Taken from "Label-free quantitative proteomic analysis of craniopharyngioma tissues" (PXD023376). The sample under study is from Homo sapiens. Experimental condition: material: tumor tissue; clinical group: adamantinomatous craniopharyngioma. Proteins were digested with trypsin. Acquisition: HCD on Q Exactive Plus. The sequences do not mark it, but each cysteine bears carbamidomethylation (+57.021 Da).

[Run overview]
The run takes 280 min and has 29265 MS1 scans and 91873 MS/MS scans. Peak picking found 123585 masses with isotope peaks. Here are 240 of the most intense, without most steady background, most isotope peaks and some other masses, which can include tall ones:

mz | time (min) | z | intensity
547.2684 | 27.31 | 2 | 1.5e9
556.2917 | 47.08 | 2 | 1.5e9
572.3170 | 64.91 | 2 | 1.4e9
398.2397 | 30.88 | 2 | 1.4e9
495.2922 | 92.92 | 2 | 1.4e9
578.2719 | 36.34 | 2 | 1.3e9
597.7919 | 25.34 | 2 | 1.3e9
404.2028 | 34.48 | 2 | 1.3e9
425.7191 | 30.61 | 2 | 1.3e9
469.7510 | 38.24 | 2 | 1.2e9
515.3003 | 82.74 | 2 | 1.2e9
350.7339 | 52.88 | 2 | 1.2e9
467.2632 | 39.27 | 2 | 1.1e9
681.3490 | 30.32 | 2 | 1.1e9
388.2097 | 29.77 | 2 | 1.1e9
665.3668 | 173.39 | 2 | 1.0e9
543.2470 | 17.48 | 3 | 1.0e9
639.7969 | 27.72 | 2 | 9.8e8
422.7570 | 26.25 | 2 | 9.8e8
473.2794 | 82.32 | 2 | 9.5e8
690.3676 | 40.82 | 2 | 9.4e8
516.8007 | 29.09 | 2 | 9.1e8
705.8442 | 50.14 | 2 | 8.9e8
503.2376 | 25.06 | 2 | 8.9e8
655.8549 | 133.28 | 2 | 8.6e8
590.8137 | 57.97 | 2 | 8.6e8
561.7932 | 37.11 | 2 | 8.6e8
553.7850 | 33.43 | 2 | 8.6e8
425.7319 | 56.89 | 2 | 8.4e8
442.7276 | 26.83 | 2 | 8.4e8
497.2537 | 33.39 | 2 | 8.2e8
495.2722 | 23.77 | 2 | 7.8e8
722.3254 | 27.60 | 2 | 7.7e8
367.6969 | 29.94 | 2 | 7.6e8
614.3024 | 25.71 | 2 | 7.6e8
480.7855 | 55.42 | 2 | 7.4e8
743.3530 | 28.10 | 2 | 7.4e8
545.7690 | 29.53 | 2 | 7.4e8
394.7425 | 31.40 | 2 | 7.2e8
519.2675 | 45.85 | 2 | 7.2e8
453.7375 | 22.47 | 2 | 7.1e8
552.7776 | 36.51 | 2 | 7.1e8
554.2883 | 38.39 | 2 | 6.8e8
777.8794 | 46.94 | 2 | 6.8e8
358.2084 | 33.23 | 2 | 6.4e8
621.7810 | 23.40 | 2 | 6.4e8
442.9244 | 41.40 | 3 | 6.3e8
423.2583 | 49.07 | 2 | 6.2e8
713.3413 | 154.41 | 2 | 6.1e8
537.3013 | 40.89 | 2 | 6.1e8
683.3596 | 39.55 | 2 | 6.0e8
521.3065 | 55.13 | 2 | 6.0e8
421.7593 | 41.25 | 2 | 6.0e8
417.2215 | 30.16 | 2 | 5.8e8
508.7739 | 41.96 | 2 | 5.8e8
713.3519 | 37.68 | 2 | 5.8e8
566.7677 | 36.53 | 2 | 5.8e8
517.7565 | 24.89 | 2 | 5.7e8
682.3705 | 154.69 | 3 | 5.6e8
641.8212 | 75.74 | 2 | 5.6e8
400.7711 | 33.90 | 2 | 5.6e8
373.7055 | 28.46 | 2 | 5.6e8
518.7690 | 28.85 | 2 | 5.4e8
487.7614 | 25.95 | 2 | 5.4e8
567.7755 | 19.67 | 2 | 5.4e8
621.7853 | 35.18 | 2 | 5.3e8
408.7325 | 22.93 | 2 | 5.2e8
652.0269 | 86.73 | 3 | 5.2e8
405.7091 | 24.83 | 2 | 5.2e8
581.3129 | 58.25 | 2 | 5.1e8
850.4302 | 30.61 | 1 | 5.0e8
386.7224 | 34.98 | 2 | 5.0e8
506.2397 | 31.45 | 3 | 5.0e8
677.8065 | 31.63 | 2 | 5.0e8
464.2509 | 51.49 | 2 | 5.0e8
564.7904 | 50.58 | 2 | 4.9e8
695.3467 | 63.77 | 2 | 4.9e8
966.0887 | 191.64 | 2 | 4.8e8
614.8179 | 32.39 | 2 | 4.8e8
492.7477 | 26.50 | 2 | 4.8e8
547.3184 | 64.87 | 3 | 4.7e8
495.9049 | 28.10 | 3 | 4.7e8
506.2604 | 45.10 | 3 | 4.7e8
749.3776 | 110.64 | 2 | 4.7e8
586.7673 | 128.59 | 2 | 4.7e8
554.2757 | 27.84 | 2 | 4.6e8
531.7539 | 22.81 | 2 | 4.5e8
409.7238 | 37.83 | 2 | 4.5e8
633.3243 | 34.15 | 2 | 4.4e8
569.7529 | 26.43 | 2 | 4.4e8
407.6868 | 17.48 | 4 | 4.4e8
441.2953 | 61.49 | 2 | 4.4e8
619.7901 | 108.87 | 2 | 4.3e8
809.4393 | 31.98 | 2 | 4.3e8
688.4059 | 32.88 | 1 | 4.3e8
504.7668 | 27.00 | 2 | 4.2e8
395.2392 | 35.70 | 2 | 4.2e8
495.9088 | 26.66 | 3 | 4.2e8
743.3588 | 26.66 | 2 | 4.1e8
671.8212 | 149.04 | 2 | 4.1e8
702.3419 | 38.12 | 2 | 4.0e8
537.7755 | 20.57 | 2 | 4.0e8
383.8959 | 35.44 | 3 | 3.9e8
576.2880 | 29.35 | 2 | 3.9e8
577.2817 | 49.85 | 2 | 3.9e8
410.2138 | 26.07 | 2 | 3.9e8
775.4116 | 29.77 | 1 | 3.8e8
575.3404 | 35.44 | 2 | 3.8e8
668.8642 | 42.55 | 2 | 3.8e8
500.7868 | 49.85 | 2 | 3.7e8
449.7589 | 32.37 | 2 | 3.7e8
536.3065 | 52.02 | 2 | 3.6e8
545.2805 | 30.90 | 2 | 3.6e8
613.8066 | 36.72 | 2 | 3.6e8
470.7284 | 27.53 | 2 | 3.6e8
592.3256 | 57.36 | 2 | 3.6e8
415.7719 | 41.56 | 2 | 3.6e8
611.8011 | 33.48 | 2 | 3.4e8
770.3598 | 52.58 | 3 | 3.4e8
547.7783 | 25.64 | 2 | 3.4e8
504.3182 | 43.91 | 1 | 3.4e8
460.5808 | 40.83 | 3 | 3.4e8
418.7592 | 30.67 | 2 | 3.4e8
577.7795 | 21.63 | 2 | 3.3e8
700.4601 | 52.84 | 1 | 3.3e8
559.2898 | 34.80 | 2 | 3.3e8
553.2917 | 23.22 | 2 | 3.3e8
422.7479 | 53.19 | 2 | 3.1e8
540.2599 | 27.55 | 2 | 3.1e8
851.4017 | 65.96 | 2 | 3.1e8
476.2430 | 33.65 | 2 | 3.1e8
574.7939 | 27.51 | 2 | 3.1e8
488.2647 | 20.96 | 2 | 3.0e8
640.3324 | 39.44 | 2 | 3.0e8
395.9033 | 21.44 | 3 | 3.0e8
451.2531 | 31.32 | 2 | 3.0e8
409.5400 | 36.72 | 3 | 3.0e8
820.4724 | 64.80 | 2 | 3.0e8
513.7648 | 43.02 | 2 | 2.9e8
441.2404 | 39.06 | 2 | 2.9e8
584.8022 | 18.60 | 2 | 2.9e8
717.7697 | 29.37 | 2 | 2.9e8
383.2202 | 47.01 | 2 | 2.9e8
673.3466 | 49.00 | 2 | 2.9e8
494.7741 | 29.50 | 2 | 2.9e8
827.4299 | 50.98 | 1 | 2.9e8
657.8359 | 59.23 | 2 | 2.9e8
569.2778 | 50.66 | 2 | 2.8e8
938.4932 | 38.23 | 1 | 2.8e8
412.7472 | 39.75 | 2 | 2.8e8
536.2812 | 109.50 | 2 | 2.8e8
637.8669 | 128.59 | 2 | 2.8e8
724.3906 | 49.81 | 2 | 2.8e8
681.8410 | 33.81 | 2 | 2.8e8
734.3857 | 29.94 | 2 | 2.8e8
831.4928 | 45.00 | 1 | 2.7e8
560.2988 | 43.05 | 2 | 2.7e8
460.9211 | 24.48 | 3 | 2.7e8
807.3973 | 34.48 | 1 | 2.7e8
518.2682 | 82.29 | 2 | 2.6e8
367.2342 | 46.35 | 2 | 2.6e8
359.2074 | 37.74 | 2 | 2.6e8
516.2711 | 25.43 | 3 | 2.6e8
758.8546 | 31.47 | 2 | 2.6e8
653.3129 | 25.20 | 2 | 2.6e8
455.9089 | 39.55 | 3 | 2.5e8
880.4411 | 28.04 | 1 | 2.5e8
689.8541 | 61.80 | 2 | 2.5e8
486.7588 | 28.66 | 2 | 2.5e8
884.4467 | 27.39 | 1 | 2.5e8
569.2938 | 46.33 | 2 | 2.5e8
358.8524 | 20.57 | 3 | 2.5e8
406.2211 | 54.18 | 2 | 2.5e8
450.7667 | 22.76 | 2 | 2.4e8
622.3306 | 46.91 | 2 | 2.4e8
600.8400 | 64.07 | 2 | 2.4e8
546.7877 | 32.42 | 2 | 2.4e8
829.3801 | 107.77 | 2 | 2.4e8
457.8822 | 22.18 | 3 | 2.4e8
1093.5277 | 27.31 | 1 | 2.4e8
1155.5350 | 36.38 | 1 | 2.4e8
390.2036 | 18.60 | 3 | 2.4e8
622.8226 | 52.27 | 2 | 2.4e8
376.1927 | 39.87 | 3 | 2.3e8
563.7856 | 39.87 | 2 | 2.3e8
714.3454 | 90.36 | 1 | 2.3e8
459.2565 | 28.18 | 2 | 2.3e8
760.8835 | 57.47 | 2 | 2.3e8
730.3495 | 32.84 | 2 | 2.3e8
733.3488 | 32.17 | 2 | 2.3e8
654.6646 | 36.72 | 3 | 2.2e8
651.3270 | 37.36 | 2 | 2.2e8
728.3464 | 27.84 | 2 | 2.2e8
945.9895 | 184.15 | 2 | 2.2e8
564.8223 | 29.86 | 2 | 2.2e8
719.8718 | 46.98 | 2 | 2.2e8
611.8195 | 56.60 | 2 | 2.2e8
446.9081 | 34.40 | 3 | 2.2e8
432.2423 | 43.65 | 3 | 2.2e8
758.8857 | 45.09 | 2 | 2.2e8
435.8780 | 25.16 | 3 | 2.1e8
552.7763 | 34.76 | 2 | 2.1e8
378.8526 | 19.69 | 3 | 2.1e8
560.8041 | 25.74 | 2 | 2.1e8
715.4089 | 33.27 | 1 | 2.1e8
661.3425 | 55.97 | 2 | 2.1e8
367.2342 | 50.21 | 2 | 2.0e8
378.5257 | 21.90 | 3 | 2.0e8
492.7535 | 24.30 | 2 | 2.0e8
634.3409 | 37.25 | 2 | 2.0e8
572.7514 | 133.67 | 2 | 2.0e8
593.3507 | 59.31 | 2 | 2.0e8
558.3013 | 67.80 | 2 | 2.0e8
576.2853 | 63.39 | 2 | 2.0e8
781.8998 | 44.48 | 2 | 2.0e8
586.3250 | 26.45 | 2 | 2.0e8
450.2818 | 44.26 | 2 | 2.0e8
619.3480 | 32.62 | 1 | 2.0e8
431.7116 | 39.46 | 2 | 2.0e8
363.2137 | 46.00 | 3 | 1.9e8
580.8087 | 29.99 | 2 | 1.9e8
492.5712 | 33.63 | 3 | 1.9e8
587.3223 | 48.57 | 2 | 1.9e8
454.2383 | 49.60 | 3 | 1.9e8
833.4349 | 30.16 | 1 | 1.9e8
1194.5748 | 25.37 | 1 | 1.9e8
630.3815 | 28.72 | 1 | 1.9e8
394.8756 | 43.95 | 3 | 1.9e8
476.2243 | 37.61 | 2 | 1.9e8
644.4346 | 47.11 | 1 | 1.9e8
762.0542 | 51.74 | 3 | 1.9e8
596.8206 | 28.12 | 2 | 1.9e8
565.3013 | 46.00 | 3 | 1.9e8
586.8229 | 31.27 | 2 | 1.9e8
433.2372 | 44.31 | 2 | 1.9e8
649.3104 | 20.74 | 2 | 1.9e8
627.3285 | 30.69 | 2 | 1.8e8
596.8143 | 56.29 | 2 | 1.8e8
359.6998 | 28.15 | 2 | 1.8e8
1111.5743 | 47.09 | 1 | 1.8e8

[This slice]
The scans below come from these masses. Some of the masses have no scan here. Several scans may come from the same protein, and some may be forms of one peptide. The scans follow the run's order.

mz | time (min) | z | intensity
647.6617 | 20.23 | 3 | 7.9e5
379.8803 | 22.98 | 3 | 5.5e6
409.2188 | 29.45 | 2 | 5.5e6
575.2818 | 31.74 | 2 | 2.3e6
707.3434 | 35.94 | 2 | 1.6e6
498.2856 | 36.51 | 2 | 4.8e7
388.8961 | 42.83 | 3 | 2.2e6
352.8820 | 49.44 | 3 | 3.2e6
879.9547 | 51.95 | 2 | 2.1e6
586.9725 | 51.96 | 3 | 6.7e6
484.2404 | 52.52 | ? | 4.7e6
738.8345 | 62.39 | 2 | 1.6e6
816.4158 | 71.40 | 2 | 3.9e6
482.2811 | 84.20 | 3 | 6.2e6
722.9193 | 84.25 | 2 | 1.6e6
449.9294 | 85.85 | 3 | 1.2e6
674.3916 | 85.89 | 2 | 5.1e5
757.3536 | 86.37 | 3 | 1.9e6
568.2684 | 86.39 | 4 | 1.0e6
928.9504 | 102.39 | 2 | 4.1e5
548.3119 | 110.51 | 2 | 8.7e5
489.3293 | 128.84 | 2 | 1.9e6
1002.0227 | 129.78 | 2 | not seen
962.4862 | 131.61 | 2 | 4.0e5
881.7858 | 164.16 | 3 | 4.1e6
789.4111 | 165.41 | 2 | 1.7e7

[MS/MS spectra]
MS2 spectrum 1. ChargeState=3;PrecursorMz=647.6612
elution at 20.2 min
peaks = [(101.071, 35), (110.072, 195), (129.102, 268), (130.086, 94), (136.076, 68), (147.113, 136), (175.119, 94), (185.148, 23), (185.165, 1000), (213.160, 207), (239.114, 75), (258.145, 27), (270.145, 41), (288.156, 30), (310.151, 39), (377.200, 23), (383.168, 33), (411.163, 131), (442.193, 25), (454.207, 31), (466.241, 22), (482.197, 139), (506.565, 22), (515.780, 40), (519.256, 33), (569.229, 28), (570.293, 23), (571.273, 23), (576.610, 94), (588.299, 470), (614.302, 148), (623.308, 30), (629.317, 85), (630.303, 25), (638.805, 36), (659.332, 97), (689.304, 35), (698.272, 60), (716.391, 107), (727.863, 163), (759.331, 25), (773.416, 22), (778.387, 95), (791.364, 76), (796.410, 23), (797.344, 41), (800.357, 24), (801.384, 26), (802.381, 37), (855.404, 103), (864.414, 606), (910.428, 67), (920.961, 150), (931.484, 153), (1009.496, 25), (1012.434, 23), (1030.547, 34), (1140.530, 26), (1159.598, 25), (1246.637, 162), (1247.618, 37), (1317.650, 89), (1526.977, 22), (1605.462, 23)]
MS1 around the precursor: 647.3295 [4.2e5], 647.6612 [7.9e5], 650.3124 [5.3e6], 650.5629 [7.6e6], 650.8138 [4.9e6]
Assignment: not identified

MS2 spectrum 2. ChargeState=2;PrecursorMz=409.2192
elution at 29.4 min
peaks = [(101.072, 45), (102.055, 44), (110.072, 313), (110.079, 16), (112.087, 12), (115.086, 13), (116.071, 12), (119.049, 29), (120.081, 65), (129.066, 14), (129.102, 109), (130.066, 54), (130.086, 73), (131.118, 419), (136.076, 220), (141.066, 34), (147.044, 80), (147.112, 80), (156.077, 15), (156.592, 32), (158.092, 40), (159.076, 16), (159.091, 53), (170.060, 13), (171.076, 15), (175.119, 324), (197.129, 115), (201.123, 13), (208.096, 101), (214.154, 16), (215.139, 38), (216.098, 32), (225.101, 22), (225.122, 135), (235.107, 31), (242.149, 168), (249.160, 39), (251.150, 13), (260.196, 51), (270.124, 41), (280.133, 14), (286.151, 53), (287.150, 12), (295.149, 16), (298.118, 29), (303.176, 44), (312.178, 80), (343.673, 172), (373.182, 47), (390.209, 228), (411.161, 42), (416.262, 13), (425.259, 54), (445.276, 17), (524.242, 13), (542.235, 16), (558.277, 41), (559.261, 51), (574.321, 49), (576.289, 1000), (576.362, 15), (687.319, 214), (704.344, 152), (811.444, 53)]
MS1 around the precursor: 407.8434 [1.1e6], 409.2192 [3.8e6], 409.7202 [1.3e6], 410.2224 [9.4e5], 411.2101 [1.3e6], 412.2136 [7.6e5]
Assignment: AGLWSQR (secure, 98%)
Source protein: E1A-binding protein p400 (EP400, Q96L91)
Fragment assignments: 175.119 [y1], 303.176 [y2], 390.209 [y3], 576.289 [y4], 129.066 [b2], 242.149 [b3], 158.092 [y1-17], 286.151 [y2-17], 373.182 [y3-17], 558.277 [y4-18], 559.261 [y4-17], 280.133 [y4-17^2+], 101.072 [a2], 214.154 [a3], 112.087 [R-17 immonium], 159.091 [W immonium]

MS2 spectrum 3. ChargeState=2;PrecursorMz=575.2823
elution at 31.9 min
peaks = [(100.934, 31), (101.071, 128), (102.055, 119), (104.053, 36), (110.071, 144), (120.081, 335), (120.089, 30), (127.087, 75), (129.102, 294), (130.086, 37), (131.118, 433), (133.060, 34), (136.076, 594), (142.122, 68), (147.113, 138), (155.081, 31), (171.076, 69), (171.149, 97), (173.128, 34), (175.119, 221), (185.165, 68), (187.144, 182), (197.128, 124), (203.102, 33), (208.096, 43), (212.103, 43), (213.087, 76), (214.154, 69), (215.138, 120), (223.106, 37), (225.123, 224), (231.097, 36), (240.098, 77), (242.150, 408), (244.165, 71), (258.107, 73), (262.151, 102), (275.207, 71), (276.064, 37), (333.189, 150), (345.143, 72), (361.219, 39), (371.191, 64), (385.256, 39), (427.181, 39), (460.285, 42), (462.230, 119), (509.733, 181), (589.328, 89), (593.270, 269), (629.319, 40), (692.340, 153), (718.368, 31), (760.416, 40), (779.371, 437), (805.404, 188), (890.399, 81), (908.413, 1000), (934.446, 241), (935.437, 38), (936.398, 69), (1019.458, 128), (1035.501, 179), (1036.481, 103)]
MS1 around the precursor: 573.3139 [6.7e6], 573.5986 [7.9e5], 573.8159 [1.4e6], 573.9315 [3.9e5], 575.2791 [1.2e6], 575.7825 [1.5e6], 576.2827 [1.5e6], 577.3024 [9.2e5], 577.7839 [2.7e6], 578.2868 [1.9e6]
Assignment: LQESVMEASR (secure, 99%)
Source protein: Double-strand-break repair protein rad21 homolog (RAD21, O60216)
Fragment assignments: 175.119 [y1], 262.151 [y2], 333.189 [y3], 462.230 [y4], 593.270 [y5], 692.340 [y6], 779.371 [y7], 908.413 [y8], 1036.481 [y9], 242.150 [b2], 371.191 [b3], 890.399 [y8-18], 509.733 [y9-18^2+], 225.123 [b2-17], 214.154 [a2], 240.098 [QE-18 internal], 258.107 [QE internal], 101.071 [Q immonium], 102.055 [E immonium], 104.053 [M immonium]

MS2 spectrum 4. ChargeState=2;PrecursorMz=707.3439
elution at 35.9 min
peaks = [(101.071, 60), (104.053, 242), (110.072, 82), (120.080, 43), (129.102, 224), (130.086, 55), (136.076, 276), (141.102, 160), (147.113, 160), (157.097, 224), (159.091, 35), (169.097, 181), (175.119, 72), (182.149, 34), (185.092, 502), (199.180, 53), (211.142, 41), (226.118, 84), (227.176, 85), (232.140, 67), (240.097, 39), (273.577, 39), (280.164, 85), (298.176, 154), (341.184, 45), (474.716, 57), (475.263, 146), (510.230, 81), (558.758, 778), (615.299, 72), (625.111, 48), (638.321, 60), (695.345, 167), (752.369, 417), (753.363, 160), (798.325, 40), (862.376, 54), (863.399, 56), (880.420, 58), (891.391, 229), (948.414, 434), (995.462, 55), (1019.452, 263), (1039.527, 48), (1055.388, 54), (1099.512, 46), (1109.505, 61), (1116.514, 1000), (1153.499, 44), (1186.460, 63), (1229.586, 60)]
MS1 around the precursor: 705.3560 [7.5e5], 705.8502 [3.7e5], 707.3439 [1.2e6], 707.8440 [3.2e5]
Assignment: SPLPAGPSSCTSPR (probable, 90%)
Source protein: Isoform 2 of Synaptopodin (SYNPO, Q8N3V7-2)
Fragment assignments: 175.119 [y1], 891.391 [y8], 948.414 [y9], 474.716 [y9^2+], 1019.452 [y10], 510.230 [y10^2+], 1116.514 [y11], 558.758 [y11^2+], 1229.586 [y12], 615.299 [y12^2+], 185.092 [b2], 298.176 [b3], 280.164 [b3-18], 157.097 [a2], 141.102 [PA-28 internal], 169.097 [PA internal], 211.142 [PL internal], 226.118 [PAG internal]

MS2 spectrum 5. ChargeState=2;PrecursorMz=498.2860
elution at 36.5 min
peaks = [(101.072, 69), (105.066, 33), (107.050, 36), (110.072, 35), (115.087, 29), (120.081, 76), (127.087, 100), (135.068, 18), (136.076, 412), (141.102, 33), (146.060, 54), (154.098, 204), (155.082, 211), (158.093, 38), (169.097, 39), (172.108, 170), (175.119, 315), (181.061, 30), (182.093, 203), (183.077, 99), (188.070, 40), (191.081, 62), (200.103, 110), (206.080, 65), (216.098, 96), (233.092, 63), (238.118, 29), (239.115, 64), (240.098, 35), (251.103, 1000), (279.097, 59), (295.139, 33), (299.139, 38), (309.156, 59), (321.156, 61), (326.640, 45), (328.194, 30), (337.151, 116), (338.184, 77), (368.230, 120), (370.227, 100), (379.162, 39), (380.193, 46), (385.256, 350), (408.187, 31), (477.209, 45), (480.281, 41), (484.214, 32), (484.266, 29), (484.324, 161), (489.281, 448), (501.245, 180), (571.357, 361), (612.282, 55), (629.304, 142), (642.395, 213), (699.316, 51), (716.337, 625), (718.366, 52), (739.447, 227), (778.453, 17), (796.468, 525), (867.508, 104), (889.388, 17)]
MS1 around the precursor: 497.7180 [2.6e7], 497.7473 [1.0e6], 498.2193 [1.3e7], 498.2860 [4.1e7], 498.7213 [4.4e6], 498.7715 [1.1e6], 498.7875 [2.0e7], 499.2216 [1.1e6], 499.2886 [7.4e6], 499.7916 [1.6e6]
Assignment: QAGPASVPLR (secure, 99%)
Source protein: Protein disulfide-isomerase A3 (PDIA3, P30101)
Fragment assignments: 175.119 [y1], 385.256 [y3], 484.324 [y4], 571.357 [y5], 642.395 [y6], 739.447 [y7], 370.227 [y7^2+], 796.468 [y8], 867.508 [y9], 200.103 [b2], 158.093 [y1-17], 368.230 [y3-17], 778.453 [y8-18], 182.093 [b2-18], 183.077 [b2-17], 239.115 [b3-18], 240.098 [b3-17], 337.151 [b4-17], 408.187 [b5-17], 101.072 [a1], 172.108 [a2], 489.281 [precursor-18^2+], 127.087 [GP-28 internal], 141.102 [PA-28 internal], 155.082 [GP internal], 169.097 [PA internal]

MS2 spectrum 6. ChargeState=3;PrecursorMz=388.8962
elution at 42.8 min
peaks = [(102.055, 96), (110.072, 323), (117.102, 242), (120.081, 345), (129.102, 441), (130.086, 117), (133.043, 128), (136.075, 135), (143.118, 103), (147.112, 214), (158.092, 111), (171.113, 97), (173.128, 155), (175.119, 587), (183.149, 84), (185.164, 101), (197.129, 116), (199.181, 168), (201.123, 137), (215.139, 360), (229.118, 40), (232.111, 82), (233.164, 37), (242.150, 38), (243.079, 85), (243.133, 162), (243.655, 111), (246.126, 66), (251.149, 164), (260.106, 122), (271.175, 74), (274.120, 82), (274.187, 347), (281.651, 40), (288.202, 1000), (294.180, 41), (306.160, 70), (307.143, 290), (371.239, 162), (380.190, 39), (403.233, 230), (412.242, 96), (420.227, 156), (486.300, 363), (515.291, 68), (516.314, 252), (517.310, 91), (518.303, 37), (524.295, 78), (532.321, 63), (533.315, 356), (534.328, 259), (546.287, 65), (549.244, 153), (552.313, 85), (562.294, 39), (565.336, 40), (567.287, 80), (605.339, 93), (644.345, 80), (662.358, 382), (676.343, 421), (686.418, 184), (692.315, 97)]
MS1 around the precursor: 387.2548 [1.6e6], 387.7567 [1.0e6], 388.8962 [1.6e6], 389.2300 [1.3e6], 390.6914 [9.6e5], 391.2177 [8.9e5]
Assignment: VEIHTVPTIR (secure, 99%)
Source protein: Hemicentin-2 (HMCN2, Q8NDA2)
Fragment assignments: 175.119 [y1], 288.202 [y2], 486.300 [y4], 243.655 [y4^2+], 686.418 [y6], 412.242 [y7^2+], 229.118 [b2], 158.092 [y1-17], 271.175 [y2-17], 371.239 [y3-18], 403.233 [y7-18^2+], 524.295 [y9-18^2+], 562.294 [b5-18], 281.651 [b5-18^2+], 201.123 [a2], 380.190 [EIH internal], 102.055 [E immonium], 110.072 [H immonium]

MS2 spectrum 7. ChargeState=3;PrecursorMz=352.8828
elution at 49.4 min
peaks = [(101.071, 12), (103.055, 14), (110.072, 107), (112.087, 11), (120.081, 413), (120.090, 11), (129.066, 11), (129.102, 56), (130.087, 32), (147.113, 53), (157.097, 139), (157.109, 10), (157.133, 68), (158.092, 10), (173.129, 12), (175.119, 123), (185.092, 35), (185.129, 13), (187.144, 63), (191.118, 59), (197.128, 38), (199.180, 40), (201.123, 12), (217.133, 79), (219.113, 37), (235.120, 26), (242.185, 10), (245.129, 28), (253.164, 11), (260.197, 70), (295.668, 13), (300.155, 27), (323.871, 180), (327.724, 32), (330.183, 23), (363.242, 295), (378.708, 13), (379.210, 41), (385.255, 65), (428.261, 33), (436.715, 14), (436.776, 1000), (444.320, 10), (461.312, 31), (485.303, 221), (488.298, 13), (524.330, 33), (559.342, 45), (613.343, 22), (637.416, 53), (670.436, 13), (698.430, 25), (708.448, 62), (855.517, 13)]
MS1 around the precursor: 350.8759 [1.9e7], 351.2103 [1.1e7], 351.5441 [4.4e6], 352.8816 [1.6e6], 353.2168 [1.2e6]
Assignment: SPFALRPLR (secure, 99%)
Source protein: Hemicentin-2 (HMCN2, Q8NDA2)
Fragment assignments: 175.119 [y1], 385.255 [y3], 327.724 [y5^2+], 363.242 [y6^2+], 436.776 [y7^2+], 485.303 [y8^2+], 323.871 [y8^3+], 185.092 [b2], 157.109 [y1-18], 158.092 [y1-17], 524.330 [y4-17], 637.416 [y5-17], 708.448 [y6-17], 855.517 [y7-17], 428.261 [y7-17^2+], 157.097 [a2], 157.133 [AL-28 internal], 185.129 [AL internal], 191.118 [FA-28 internal], 217.133 [PF-28 internal], 219.113 [FA internal], 245.129 [PF internal], 488.298 [FALR internal], 112.087 [R-17 immonium], 120.081 [F immonium]

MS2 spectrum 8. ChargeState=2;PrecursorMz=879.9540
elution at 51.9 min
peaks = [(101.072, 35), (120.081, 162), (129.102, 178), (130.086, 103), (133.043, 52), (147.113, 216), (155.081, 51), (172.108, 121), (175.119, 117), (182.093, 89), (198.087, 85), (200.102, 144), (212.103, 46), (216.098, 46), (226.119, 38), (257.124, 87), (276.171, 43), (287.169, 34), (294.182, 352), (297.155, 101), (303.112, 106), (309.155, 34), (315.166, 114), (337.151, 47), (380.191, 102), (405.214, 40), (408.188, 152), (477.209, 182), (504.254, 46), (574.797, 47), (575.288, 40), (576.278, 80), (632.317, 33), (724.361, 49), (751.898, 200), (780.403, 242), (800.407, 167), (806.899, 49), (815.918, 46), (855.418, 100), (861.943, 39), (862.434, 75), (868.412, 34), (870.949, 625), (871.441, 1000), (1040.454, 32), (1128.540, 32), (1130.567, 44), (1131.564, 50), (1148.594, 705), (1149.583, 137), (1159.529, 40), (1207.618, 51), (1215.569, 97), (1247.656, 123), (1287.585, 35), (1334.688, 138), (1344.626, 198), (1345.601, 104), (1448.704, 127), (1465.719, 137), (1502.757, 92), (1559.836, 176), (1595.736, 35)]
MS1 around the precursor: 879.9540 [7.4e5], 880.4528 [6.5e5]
Against scan 5, the neutral mass is about 763.34 Da heavier. Recurring here: that scan's b2. Shifted by that mass, divided by the ion's charge: that scan's y3 to 1148.594 (y9 here), y4 to 1247.656 (y10 here), y5 to 1334.688 (y11 here), y7 to 1502.757 (y13 here), y7^2+ to 751.898 (y13^2+ here).
Assignment: QAGPASVPLRTEEEFK (secure, 99%)
Source protein: Protein disulfide-isomerase A3 (PDIA3, P30101)
Fragment assignments: 147.113 [y1], 294.182 [y2], 1148.594 [y9], 574.797 [y9^2+], 1247.656 [y10], 1334.688 [y11], 1502.757 [y13], 751.898 [y13^2+], 780.403 [y14^2+], 815.918 [y15^2+], 200.102 [b2], 257.124 [b3], 1465.719 [b14], 806.899 [b15^2+], 129.102 [y1-18], 130.086 [y1-17], 276.171 [y2-18], 405.214 [y3-18], 1130.567 [y9-18], 1131.564 [y9-17], 182.093 [b2-18], 337.151 [b4-17], 408.188 [b5-17], 1448.704 [b14-17], 724.361 [b14-18^2+], 101.072 [a1], 172.108 [a2], 870.949 [precursor-18^2+], 871.441 [precursor-17^2+], 155.081 [GP internal], 226.119 [AGP internal], 297.155 [AGPA internal], 120.081 [F immonium]
Likely co-fragmented peptide: AACLESAQEPAGAWGNK, 2+, precursor 880.41. Ions: 303.112 [b3], 504.254 [y4], 575.288 [y5], 632.317 [y6], 800.407 [y8], 1128.540 [y11], 1215.569 [y12]

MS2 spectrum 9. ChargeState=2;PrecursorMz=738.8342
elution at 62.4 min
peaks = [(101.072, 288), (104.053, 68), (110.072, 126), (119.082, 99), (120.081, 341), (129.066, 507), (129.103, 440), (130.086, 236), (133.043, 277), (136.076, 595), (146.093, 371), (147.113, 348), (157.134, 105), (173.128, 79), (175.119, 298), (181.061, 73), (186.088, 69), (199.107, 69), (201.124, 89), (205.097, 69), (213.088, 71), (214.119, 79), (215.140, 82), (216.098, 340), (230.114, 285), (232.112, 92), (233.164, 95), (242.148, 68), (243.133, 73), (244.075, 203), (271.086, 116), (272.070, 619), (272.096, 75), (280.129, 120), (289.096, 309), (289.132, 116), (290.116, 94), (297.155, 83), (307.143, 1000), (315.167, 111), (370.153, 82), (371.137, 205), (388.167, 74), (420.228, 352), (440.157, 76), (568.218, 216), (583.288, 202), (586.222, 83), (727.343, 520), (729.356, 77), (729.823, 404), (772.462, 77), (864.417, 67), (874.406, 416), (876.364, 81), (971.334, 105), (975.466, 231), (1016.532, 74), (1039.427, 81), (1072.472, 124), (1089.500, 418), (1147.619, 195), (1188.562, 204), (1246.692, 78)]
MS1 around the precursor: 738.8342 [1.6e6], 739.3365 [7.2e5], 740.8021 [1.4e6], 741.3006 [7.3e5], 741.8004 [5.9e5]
Assignment: QCVNTFGSYICK (secure, 99%)
Source protein: Nephronectin (NPNT, Q6UXI9)
Fragment assignments: 147.113 [y1], 307.143 [y2], 420.228 [y3], 583.288 [y4], 727.343 [y6], 874.406 [y7], 975.466 [y8], 1089.500 [y9], 1188.562 [y10], 289.096 [b2], 388.167 [b3], 129.103 [y1-18], 130.086 [y1-17], 289.132 [y2-18], 290.116 [y2-17], 1072.472 [y9-17], 271.086 [b2-18], 272.070 [b2-17], 370.153 [b3-18], 371.137 [b3-17], 586.222 [b5-17], 876.364 [b8-18], 1039.427 [b9-18], 101.072 [a1], 729.823 [precursor-18^2+], 205.097 [FG internal], 214.119 [VN internal], 216.098 [NT internal], 297.155 [VNT-18 internal], 315.167 [VNT internal], 120.081 [F immonium], 133.043 [C(cam) immonium], 136.076 [Y immonium]

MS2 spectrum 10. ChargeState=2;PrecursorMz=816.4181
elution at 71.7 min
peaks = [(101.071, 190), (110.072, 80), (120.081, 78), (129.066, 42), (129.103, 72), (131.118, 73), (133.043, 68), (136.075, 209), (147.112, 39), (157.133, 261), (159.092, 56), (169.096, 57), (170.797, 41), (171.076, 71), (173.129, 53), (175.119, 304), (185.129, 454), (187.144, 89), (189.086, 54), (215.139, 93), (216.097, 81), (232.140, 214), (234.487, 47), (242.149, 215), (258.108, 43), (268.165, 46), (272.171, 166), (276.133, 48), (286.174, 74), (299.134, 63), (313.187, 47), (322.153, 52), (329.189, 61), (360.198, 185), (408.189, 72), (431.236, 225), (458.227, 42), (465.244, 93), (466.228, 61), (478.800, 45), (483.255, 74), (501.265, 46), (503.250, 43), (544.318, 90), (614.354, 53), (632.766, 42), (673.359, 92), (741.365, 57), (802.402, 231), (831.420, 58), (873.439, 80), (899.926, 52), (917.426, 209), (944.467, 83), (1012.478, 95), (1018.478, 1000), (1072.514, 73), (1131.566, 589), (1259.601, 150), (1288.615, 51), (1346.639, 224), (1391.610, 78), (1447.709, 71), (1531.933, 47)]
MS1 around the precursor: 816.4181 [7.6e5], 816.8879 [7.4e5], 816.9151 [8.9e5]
Assignment: ALTSQLTDEELAQGR (secure, 99%)
Source protein: NAD-dependent malic enzyme, mitochondrial (ME2, P23368)
Fragment assignments: 175.119 [y1], 232.140 [y2], 360.198 [y3], 431.236 [y4], 544.318 [y5], 673.359 [y6], 802.402 [y7], 917.426 [y8], 1018.478 [y9], 1131.566 [y10], 1259.601 [y11], 1346.639 [y12], 1447.709 [y13], 185.129 [b2], 286.174 [b3], 501.265 [b5], 614.354 [b6], 268.165 [b3-18], 483.255 [b5-18], 157.133 [a2], 171.076 [TS-18 internal], 187.144 [LT-28 internal], 189.086 [TS internal], 215.139 [LT internal], 216.097 [SQ internal], 242.149 [QL internal], 313.187 [LAQ internal], 101.071 [Q immonium]

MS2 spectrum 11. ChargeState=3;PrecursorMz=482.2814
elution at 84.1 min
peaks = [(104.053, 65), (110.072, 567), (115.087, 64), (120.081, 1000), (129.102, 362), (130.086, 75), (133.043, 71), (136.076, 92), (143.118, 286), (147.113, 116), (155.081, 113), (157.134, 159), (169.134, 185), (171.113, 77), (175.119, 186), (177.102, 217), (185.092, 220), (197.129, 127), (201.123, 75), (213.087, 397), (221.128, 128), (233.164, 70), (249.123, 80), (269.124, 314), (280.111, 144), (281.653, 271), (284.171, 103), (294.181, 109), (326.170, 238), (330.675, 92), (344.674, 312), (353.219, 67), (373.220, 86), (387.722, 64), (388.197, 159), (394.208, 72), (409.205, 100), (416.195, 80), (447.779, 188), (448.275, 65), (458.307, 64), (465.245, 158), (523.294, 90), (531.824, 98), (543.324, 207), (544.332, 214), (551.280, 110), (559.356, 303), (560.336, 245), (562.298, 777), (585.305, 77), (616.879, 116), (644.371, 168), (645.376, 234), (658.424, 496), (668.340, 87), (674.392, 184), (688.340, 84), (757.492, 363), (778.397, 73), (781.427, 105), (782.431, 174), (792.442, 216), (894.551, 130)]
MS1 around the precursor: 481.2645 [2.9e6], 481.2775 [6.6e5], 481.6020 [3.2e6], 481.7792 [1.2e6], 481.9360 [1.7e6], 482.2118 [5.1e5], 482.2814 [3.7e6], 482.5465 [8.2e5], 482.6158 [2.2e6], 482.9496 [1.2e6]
Assignment: PDLGPAHVVTVIAR (secure, 99%)
Source protein: Transmembrane protein 43 (TMEM43, Q9BTV4)
Fragment assignments: 175.119 [y1], 458.307 [y4], 559.356 [y5], 658.424 [y6], 757.492 [y7], 894.551 [y8], 447.779 [y8^2+], 531.824 [y10^2+], 560.336 [y11^2+], 616.879 [y12^2+], 674.392 [y13^2+], 213.087 [b2], 326.170 [b3], 551.280 [b6], 688.340 [b7], 344.674 [b7^2+], 394.208 [b8^2+], 185.092 [a2], 110.072 [H immonium]

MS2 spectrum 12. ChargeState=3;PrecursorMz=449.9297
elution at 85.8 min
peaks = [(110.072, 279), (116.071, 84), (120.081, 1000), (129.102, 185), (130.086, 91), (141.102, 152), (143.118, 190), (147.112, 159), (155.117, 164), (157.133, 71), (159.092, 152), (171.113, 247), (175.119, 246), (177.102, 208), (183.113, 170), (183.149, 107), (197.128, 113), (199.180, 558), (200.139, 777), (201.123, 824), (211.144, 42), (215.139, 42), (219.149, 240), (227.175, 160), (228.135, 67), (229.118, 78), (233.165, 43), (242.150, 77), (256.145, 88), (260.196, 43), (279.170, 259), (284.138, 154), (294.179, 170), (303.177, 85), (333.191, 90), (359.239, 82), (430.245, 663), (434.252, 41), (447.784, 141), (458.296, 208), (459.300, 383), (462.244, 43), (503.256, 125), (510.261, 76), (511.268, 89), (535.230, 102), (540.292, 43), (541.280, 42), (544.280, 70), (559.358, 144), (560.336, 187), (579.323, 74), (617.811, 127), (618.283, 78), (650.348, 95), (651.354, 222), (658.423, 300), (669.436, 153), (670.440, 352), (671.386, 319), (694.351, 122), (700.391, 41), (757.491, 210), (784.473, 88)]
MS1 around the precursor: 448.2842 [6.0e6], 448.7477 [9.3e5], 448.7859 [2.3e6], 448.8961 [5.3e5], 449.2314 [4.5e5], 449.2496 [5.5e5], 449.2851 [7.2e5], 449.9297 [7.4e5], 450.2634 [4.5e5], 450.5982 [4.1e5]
Compared with scan 11, the neutral mass is about 97.06 Da lighter. Recurring here: scan 11's y1, y5, y6, y7 and y11^2+. Shifted by that mass: that scan's b3 to 229.118 (b2 here).
Assignment: DLGPAHVVTVIAR (probable, 95%)
Source protein: Transmembrane protein 43 (TMEM43, Q9BTV4)
Fragment assignments: 175.119 [y1], 359.239 [y3], 559.358 [y5], 658.423 [y6], 757.491 [y7], 560.336 [y11^2+], 229.118 [b2], 201.123 [a2], 110.072 [H immonium]

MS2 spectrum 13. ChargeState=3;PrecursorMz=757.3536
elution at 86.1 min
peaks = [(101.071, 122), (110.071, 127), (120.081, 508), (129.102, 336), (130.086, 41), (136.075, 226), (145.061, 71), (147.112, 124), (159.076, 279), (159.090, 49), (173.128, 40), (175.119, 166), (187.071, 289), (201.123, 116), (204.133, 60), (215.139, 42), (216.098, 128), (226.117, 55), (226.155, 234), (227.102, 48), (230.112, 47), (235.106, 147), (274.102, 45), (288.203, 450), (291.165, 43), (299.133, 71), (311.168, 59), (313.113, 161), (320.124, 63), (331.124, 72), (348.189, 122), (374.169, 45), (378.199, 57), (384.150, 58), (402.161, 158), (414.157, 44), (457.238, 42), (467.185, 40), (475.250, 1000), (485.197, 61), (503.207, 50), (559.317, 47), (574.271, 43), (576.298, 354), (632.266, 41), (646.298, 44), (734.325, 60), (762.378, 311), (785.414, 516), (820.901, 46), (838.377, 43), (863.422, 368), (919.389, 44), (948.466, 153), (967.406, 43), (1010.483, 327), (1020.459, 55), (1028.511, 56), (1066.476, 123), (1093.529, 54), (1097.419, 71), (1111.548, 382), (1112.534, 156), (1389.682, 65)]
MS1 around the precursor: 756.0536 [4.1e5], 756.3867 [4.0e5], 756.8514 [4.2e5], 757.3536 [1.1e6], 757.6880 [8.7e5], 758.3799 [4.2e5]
Assignment: GDFFYHSENPKYPEVGDLR (secure, 99%)
Source protein: Transmembrane protein 43 (TMEM43, Q9BTV4)
Fragment assignments: 175.119 [y1], 288.203 [y2], 559.317 [y5], 785.414 [y7], 948.466 [y8], 820.901 [y14^2+], 320.124 [b3], 467.185 [b4], 1097.419 [b9], 734.325 [b12-18^2+], 145.061 [a2], 313.113 [SEN-18 internal], 331.124 [SEN internal], 110.071 [H immonium], 120.081 [F immonium], 136.075 [Y immonium]

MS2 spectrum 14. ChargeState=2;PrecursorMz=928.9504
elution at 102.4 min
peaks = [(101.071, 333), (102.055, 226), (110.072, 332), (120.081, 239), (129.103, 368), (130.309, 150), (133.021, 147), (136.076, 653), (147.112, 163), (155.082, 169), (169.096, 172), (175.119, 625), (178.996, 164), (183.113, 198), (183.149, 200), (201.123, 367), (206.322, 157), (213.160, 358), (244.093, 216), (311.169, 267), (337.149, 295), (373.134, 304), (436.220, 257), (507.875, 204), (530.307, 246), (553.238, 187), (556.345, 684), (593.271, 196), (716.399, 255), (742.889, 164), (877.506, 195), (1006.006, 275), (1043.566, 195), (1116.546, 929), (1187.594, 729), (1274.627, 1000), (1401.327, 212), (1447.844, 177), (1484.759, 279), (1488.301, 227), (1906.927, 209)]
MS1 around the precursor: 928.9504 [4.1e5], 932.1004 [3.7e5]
Assignment: EDQPLSAGDEVSVLQGGR (probable, 90%)
Source protein: Hemicentin-2 (HMCN2, Q8NDA2)
Fragment assignments: 175.119 [y1], 530.307 [y5], 716.399 [y7], 1116.546 [y11], 1187.594 [y12], 1274.627 [y13], 1484.759 [y15], 742.889 [y15^2+], 373.134 [b3], 102.055 [a1], 244.093 [AGD internal], 101.071 [Q immonium]

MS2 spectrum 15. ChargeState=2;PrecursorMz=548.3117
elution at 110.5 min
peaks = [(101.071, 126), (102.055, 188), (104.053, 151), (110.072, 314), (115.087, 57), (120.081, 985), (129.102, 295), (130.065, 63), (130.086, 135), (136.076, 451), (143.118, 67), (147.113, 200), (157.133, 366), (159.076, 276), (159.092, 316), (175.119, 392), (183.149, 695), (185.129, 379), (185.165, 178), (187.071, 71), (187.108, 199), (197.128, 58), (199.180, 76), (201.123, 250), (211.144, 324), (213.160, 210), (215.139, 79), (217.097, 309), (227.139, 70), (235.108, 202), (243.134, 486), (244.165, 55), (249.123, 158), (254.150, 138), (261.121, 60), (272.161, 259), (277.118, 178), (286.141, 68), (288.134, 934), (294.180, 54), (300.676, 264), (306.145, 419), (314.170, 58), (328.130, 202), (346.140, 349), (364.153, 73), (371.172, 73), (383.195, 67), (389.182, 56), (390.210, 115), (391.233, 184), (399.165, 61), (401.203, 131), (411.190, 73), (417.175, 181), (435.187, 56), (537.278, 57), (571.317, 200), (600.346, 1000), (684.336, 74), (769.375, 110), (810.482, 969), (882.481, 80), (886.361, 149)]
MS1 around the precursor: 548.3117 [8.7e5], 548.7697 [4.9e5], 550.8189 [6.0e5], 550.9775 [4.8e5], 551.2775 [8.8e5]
Assignment: DGLPLPLSQR (secure, 98%)
Source protein: Hemicentin-2 (HMCN2, Q8NDA2)
Fragment assignments: 175.119 [y1], 390.210 [y3], 600.346 [y5], 300.676 [y5^2+], 810.482 [y7], 286.141 [b3], 383.195 [b4], 101.071 [Q immonium]

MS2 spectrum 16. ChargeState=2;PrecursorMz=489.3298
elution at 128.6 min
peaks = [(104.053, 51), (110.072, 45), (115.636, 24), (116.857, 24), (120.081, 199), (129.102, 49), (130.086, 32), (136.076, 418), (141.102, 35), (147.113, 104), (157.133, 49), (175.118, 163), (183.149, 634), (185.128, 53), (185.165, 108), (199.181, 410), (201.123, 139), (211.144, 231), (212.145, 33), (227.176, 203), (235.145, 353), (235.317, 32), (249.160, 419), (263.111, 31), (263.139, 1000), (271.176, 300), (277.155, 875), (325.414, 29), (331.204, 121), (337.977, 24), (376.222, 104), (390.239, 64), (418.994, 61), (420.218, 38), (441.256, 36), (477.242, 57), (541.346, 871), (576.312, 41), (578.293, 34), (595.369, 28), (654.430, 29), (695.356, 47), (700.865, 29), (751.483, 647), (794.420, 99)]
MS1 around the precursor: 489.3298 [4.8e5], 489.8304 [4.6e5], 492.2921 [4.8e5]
Assignment: LLPLPLGVR (secure, 99%)
Source protein: Hemicentin-2 (HMCN2, Q8NDA2)
Fragment assignments: 175.118 [y1], 541.346 [y5], 271.176 [y5^2+], 654.430 [y6], 751.483 [y7], 227.176 [b2], 199.181 [a2]

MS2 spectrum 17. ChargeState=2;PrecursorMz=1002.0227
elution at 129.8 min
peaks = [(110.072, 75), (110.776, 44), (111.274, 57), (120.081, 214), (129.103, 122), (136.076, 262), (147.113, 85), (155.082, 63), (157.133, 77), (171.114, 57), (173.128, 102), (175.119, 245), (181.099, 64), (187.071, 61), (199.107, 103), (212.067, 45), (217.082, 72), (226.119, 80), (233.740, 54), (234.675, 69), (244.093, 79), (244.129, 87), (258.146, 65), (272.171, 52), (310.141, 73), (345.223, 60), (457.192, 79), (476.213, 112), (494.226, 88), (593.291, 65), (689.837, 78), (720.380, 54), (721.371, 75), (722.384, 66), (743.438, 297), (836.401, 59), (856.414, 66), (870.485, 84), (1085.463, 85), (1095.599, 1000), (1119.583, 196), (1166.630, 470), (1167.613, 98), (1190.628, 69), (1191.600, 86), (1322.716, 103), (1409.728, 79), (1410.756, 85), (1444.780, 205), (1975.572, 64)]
Assignment: VSGVSYSGVAPGAPLVSMAPR with an M+1 precursor (probable, 90%)
Source protein: Hemicentin-2 (HMCN2, Q8NDA2)
Fragment assignments: 175.119 [y1], 272.171 [y2], 870.485 [y8], 1095.599 [y11], 1166.630 [y12], 1322.716 [y14], 244.129 [b3], 593.291 [b6], 836.401 [b9], 226.119 [b3-18], 155.082 [PG internal], 171.114 [VA internal], 136.076 [Y immonium]

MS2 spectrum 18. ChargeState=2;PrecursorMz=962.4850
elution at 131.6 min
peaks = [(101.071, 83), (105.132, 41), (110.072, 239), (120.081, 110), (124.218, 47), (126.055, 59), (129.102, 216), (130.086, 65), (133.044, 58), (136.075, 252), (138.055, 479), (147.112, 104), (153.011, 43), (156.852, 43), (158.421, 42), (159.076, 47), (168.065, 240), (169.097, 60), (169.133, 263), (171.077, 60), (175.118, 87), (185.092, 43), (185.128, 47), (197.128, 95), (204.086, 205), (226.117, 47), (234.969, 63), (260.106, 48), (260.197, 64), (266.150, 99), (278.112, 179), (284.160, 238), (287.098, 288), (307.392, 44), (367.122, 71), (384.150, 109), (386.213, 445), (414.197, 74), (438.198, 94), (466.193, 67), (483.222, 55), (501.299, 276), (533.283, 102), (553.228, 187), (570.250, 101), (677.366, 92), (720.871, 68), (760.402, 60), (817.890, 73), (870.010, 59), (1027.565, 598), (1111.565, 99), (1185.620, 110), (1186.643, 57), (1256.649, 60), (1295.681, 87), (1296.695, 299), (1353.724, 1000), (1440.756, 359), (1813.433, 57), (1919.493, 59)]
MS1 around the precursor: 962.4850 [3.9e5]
Assignment: DGNPVSPAGTPGLQVFPGGR with an M+1 precursor (secure, 99%)
Source protein: Hemicentin-2 (HMCN2, Q8NDA2)
Fragment assignments: 175.118 [y1], 386.213 [y4], 533.283 [y5], 760.402 [y7], 1027.565 [y10], 1353.724 [y14], 677.366 [y14^2+], 1440.756 [y15], 287.098 [b3], 384.150 [b4], 483.222 [b5], 570.250 [b6], 367.122 [b4-17], 466.193 [b5-17], 553.228 [b6-17], 159.076 [GT internal], 169.097 [PA internal], 169.133 [PV-28 internal], 185.092 [SP internal], 197.128 [PV internal], 226.117 [PAG internal], 266.150 [PVS-18 internal], 284.160 [PVS internal], 101.071 [Q immonium], 120.081 [F immonium]

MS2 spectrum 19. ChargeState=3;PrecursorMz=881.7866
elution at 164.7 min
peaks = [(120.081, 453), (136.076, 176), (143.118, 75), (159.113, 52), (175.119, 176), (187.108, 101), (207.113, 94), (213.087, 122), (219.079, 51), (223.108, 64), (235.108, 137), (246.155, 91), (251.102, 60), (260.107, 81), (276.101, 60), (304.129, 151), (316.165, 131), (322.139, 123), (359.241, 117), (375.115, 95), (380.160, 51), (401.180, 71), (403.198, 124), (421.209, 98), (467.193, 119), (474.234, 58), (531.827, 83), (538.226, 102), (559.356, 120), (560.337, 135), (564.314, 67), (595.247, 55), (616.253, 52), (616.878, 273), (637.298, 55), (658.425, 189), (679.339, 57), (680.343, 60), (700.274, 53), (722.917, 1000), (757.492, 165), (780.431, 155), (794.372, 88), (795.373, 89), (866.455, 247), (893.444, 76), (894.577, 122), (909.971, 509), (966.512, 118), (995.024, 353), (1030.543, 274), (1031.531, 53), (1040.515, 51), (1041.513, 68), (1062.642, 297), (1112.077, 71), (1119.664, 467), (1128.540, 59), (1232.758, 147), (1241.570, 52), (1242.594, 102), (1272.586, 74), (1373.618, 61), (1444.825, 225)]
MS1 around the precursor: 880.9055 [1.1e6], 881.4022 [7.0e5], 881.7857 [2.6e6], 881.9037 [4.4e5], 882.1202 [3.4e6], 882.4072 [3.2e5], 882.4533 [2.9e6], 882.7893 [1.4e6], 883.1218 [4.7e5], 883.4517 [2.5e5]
Against scan 11, this peptide measures about 1198.52 Da heavier. The peaks in common include scan 11's y1, y5, y6, y7, y10^2+, y11^2+ and y12^2+.
Assignment: VSFSYAGLSGDDPDLGPAHVVTVIAR (secure, 99%)
Source protein: Transmembrane protein 43 (TMEM43, Q9BTV4)
Fragment assignments: 175.119 [y1], 246.155 [y2], 359.241 [y3], 559.356 [y5], 658.425 [y6], 757.492 [y7], 1062.642 [y10], 531.827 [y10^2+], 1119.664 [y11], 560.337 [y11^2+], 1232.758 [y12], 616.878 [y12^2+], 1444.825 [y14], 722.917 [y14^2+], 780.431 [y15^2+], 866.455 [y17^2+], 909.971 [y18^2+], 966.512 [y19^2+], 995.024 [y20^2+], 1030.543 [y21^2+], 1112.077 [y22^2+], 187.108 [b2], 421.209 [b4], 316.165 [b3-18], 403.198 [b4-18], 637.298 [b6-18], 159.113 [a2], 207.113 [SF-28 internal], 213.087 [DP internal], 223.108 [SY-28 internal], 235.108 [SF internal], 251.102 [SY internal], 304.129 [SFS-18 internal], 322.139 [SFS internal], 375.115 [SGDD internal], 120.081 [F immonium], 136.076 [Y immonium]

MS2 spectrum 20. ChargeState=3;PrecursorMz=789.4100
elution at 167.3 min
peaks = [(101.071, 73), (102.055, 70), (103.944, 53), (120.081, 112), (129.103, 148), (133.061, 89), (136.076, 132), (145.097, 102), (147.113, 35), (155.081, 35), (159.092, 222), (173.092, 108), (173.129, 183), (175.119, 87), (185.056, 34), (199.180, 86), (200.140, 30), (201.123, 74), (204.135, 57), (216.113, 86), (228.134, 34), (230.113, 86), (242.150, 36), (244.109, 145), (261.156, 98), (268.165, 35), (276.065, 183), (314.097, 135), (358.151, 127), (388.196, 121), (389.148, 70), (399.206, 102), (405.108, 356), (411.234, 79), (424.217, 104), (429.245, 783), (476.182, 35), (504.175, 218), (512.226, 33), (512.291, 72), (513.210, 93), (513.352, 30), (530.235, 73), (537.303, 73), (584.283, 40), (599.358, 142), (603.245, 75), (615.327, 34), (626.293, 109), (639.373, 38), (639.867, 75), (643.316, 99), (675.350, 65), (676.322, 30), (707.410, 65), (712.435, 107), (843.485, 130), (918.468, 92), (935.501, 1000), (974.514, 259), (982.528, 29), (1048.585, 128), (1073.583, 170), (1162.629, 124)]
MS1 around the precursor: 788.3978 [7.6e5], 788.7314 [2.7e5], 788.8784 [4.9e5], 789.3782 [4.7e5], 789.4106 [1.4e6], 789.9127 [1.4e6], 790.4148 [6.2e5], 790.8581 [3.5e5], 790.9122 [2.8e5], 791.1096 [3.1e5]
Assignment: SIVDNWPENHVKAVVVTDGER with an M+2 precursor (outside chance, 20%) or SIVDN[Deamidated]WPENHVKAVVVTDGER with an M+1 precursor (outside chance, 10%)
Deamidation and a 13C precursor both add about 1 Da.
Source protein: NAD-dependent malic enzyme, mitochondrial (ME2, P23368), if the peptide is right
Fragment assignments, taking the likeliest candidate: 175.119 [y1], 676.322 [y6], 388.196 [y7^2+], 1073.583 [y10], 537.303 [y10^2+], 918.468 [y16^2+], 201.123 [b2], 512.226 [b5-17], 173.129 [a2], 102.055 [E immonium], 159.092 [W immonium]

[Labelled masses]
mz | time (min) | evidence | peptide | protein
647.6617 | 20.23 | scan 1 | unknown | -
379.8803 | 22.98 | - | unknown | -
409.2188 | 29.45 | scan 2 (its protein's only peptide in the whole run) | AGLWSQR | EP400 (rests on one peptide)
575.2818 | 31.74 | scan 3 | LQESVMEASR | RAD21
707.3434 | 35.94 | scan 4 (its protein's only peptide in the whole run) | SPLPAGPSSCTSPR | SYNPO (rests on one peptide)
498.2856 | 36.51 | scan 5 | QAGPASVPLR | PDIA3
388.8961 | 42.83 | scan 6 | VEIHTVPTIR | HMCN2
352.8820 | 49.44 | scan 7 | SPFALRPLR | HMCN2
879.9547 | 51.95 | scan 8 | QAGPASVPLRTEEEFK | PDIA3
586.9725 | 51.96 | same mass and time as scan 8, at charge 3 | QAGPASVPLRTEEEFK | PDIA3
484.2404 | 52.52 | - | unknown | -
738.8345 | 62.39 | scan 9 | QCVNTFGSYICK | NPNT
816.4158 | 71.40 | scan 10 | ALTSQLTDEELAQGR | ME2
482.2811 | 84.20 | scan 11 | PDLGPAHVVTVIAR | TMEM43
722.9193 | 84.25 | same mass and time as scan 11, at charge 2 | PDLGPAHVVTVIAR | TMEM43
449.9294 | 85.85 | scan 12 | DLGPAHVVTVIAR | TMEM43
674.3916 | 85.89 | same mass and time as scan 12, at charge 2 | DLGPAHVVTVIAR | TMEM43
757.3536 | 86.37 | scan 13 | GDFFYHSENPKYPEVGDLR | TMEM43
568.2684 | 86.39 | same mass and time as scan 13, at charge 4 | GDFFYHSENPKYPEVGDLR | TMEM43
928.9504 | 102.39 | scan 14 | EDQPLSAGDEVSVLQGGR | HMCN2
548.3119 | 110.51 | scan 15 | DGLPLPLSQR | HMCN2
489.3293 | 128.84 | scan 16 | LLPLPLGVR | HMCN2
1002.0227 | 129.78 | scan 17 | VSGVSYSGVAPGAPLVSMAPR with an M+1 precursor | HMCN2
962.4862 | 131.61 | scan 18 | DGNPVSPAGTPGLQVFPGGR with an M+1 precursor | HMCN2
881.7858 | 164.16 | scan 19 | VSFSYAGLSGDDPDLGPAHVVTVIAR | TMEM43
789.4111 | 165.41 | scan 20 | SIVDNWPENHVKAVVVTDGER with an M+2 precursor (only a guess) | ME2, if the peptide is right

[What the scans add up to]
- Scans 5 and 8: 2 peptides of Protein disulfide-isomerase A3 (PDIA3, P30101). These scans cover residues 131-146 of its 505 residues.
- Scans 6, 7, 14, 15, 16, 17 and 18: 7 peptides of Hemicentin-2 (HMCN2, Q8NDA2). These scans cover residues 415-435, 2023-2042, 2796-2813, 3359-3368, 3681-3690, 4987-4995 and 5027-5035 of its 5079 residues.
- Scans 11, 12, 13 and 19: 4 peptides of Transmembrane protein 43 (TMEM43, Q9BTV4). These scans cover residues 222-266 of its 400 residues.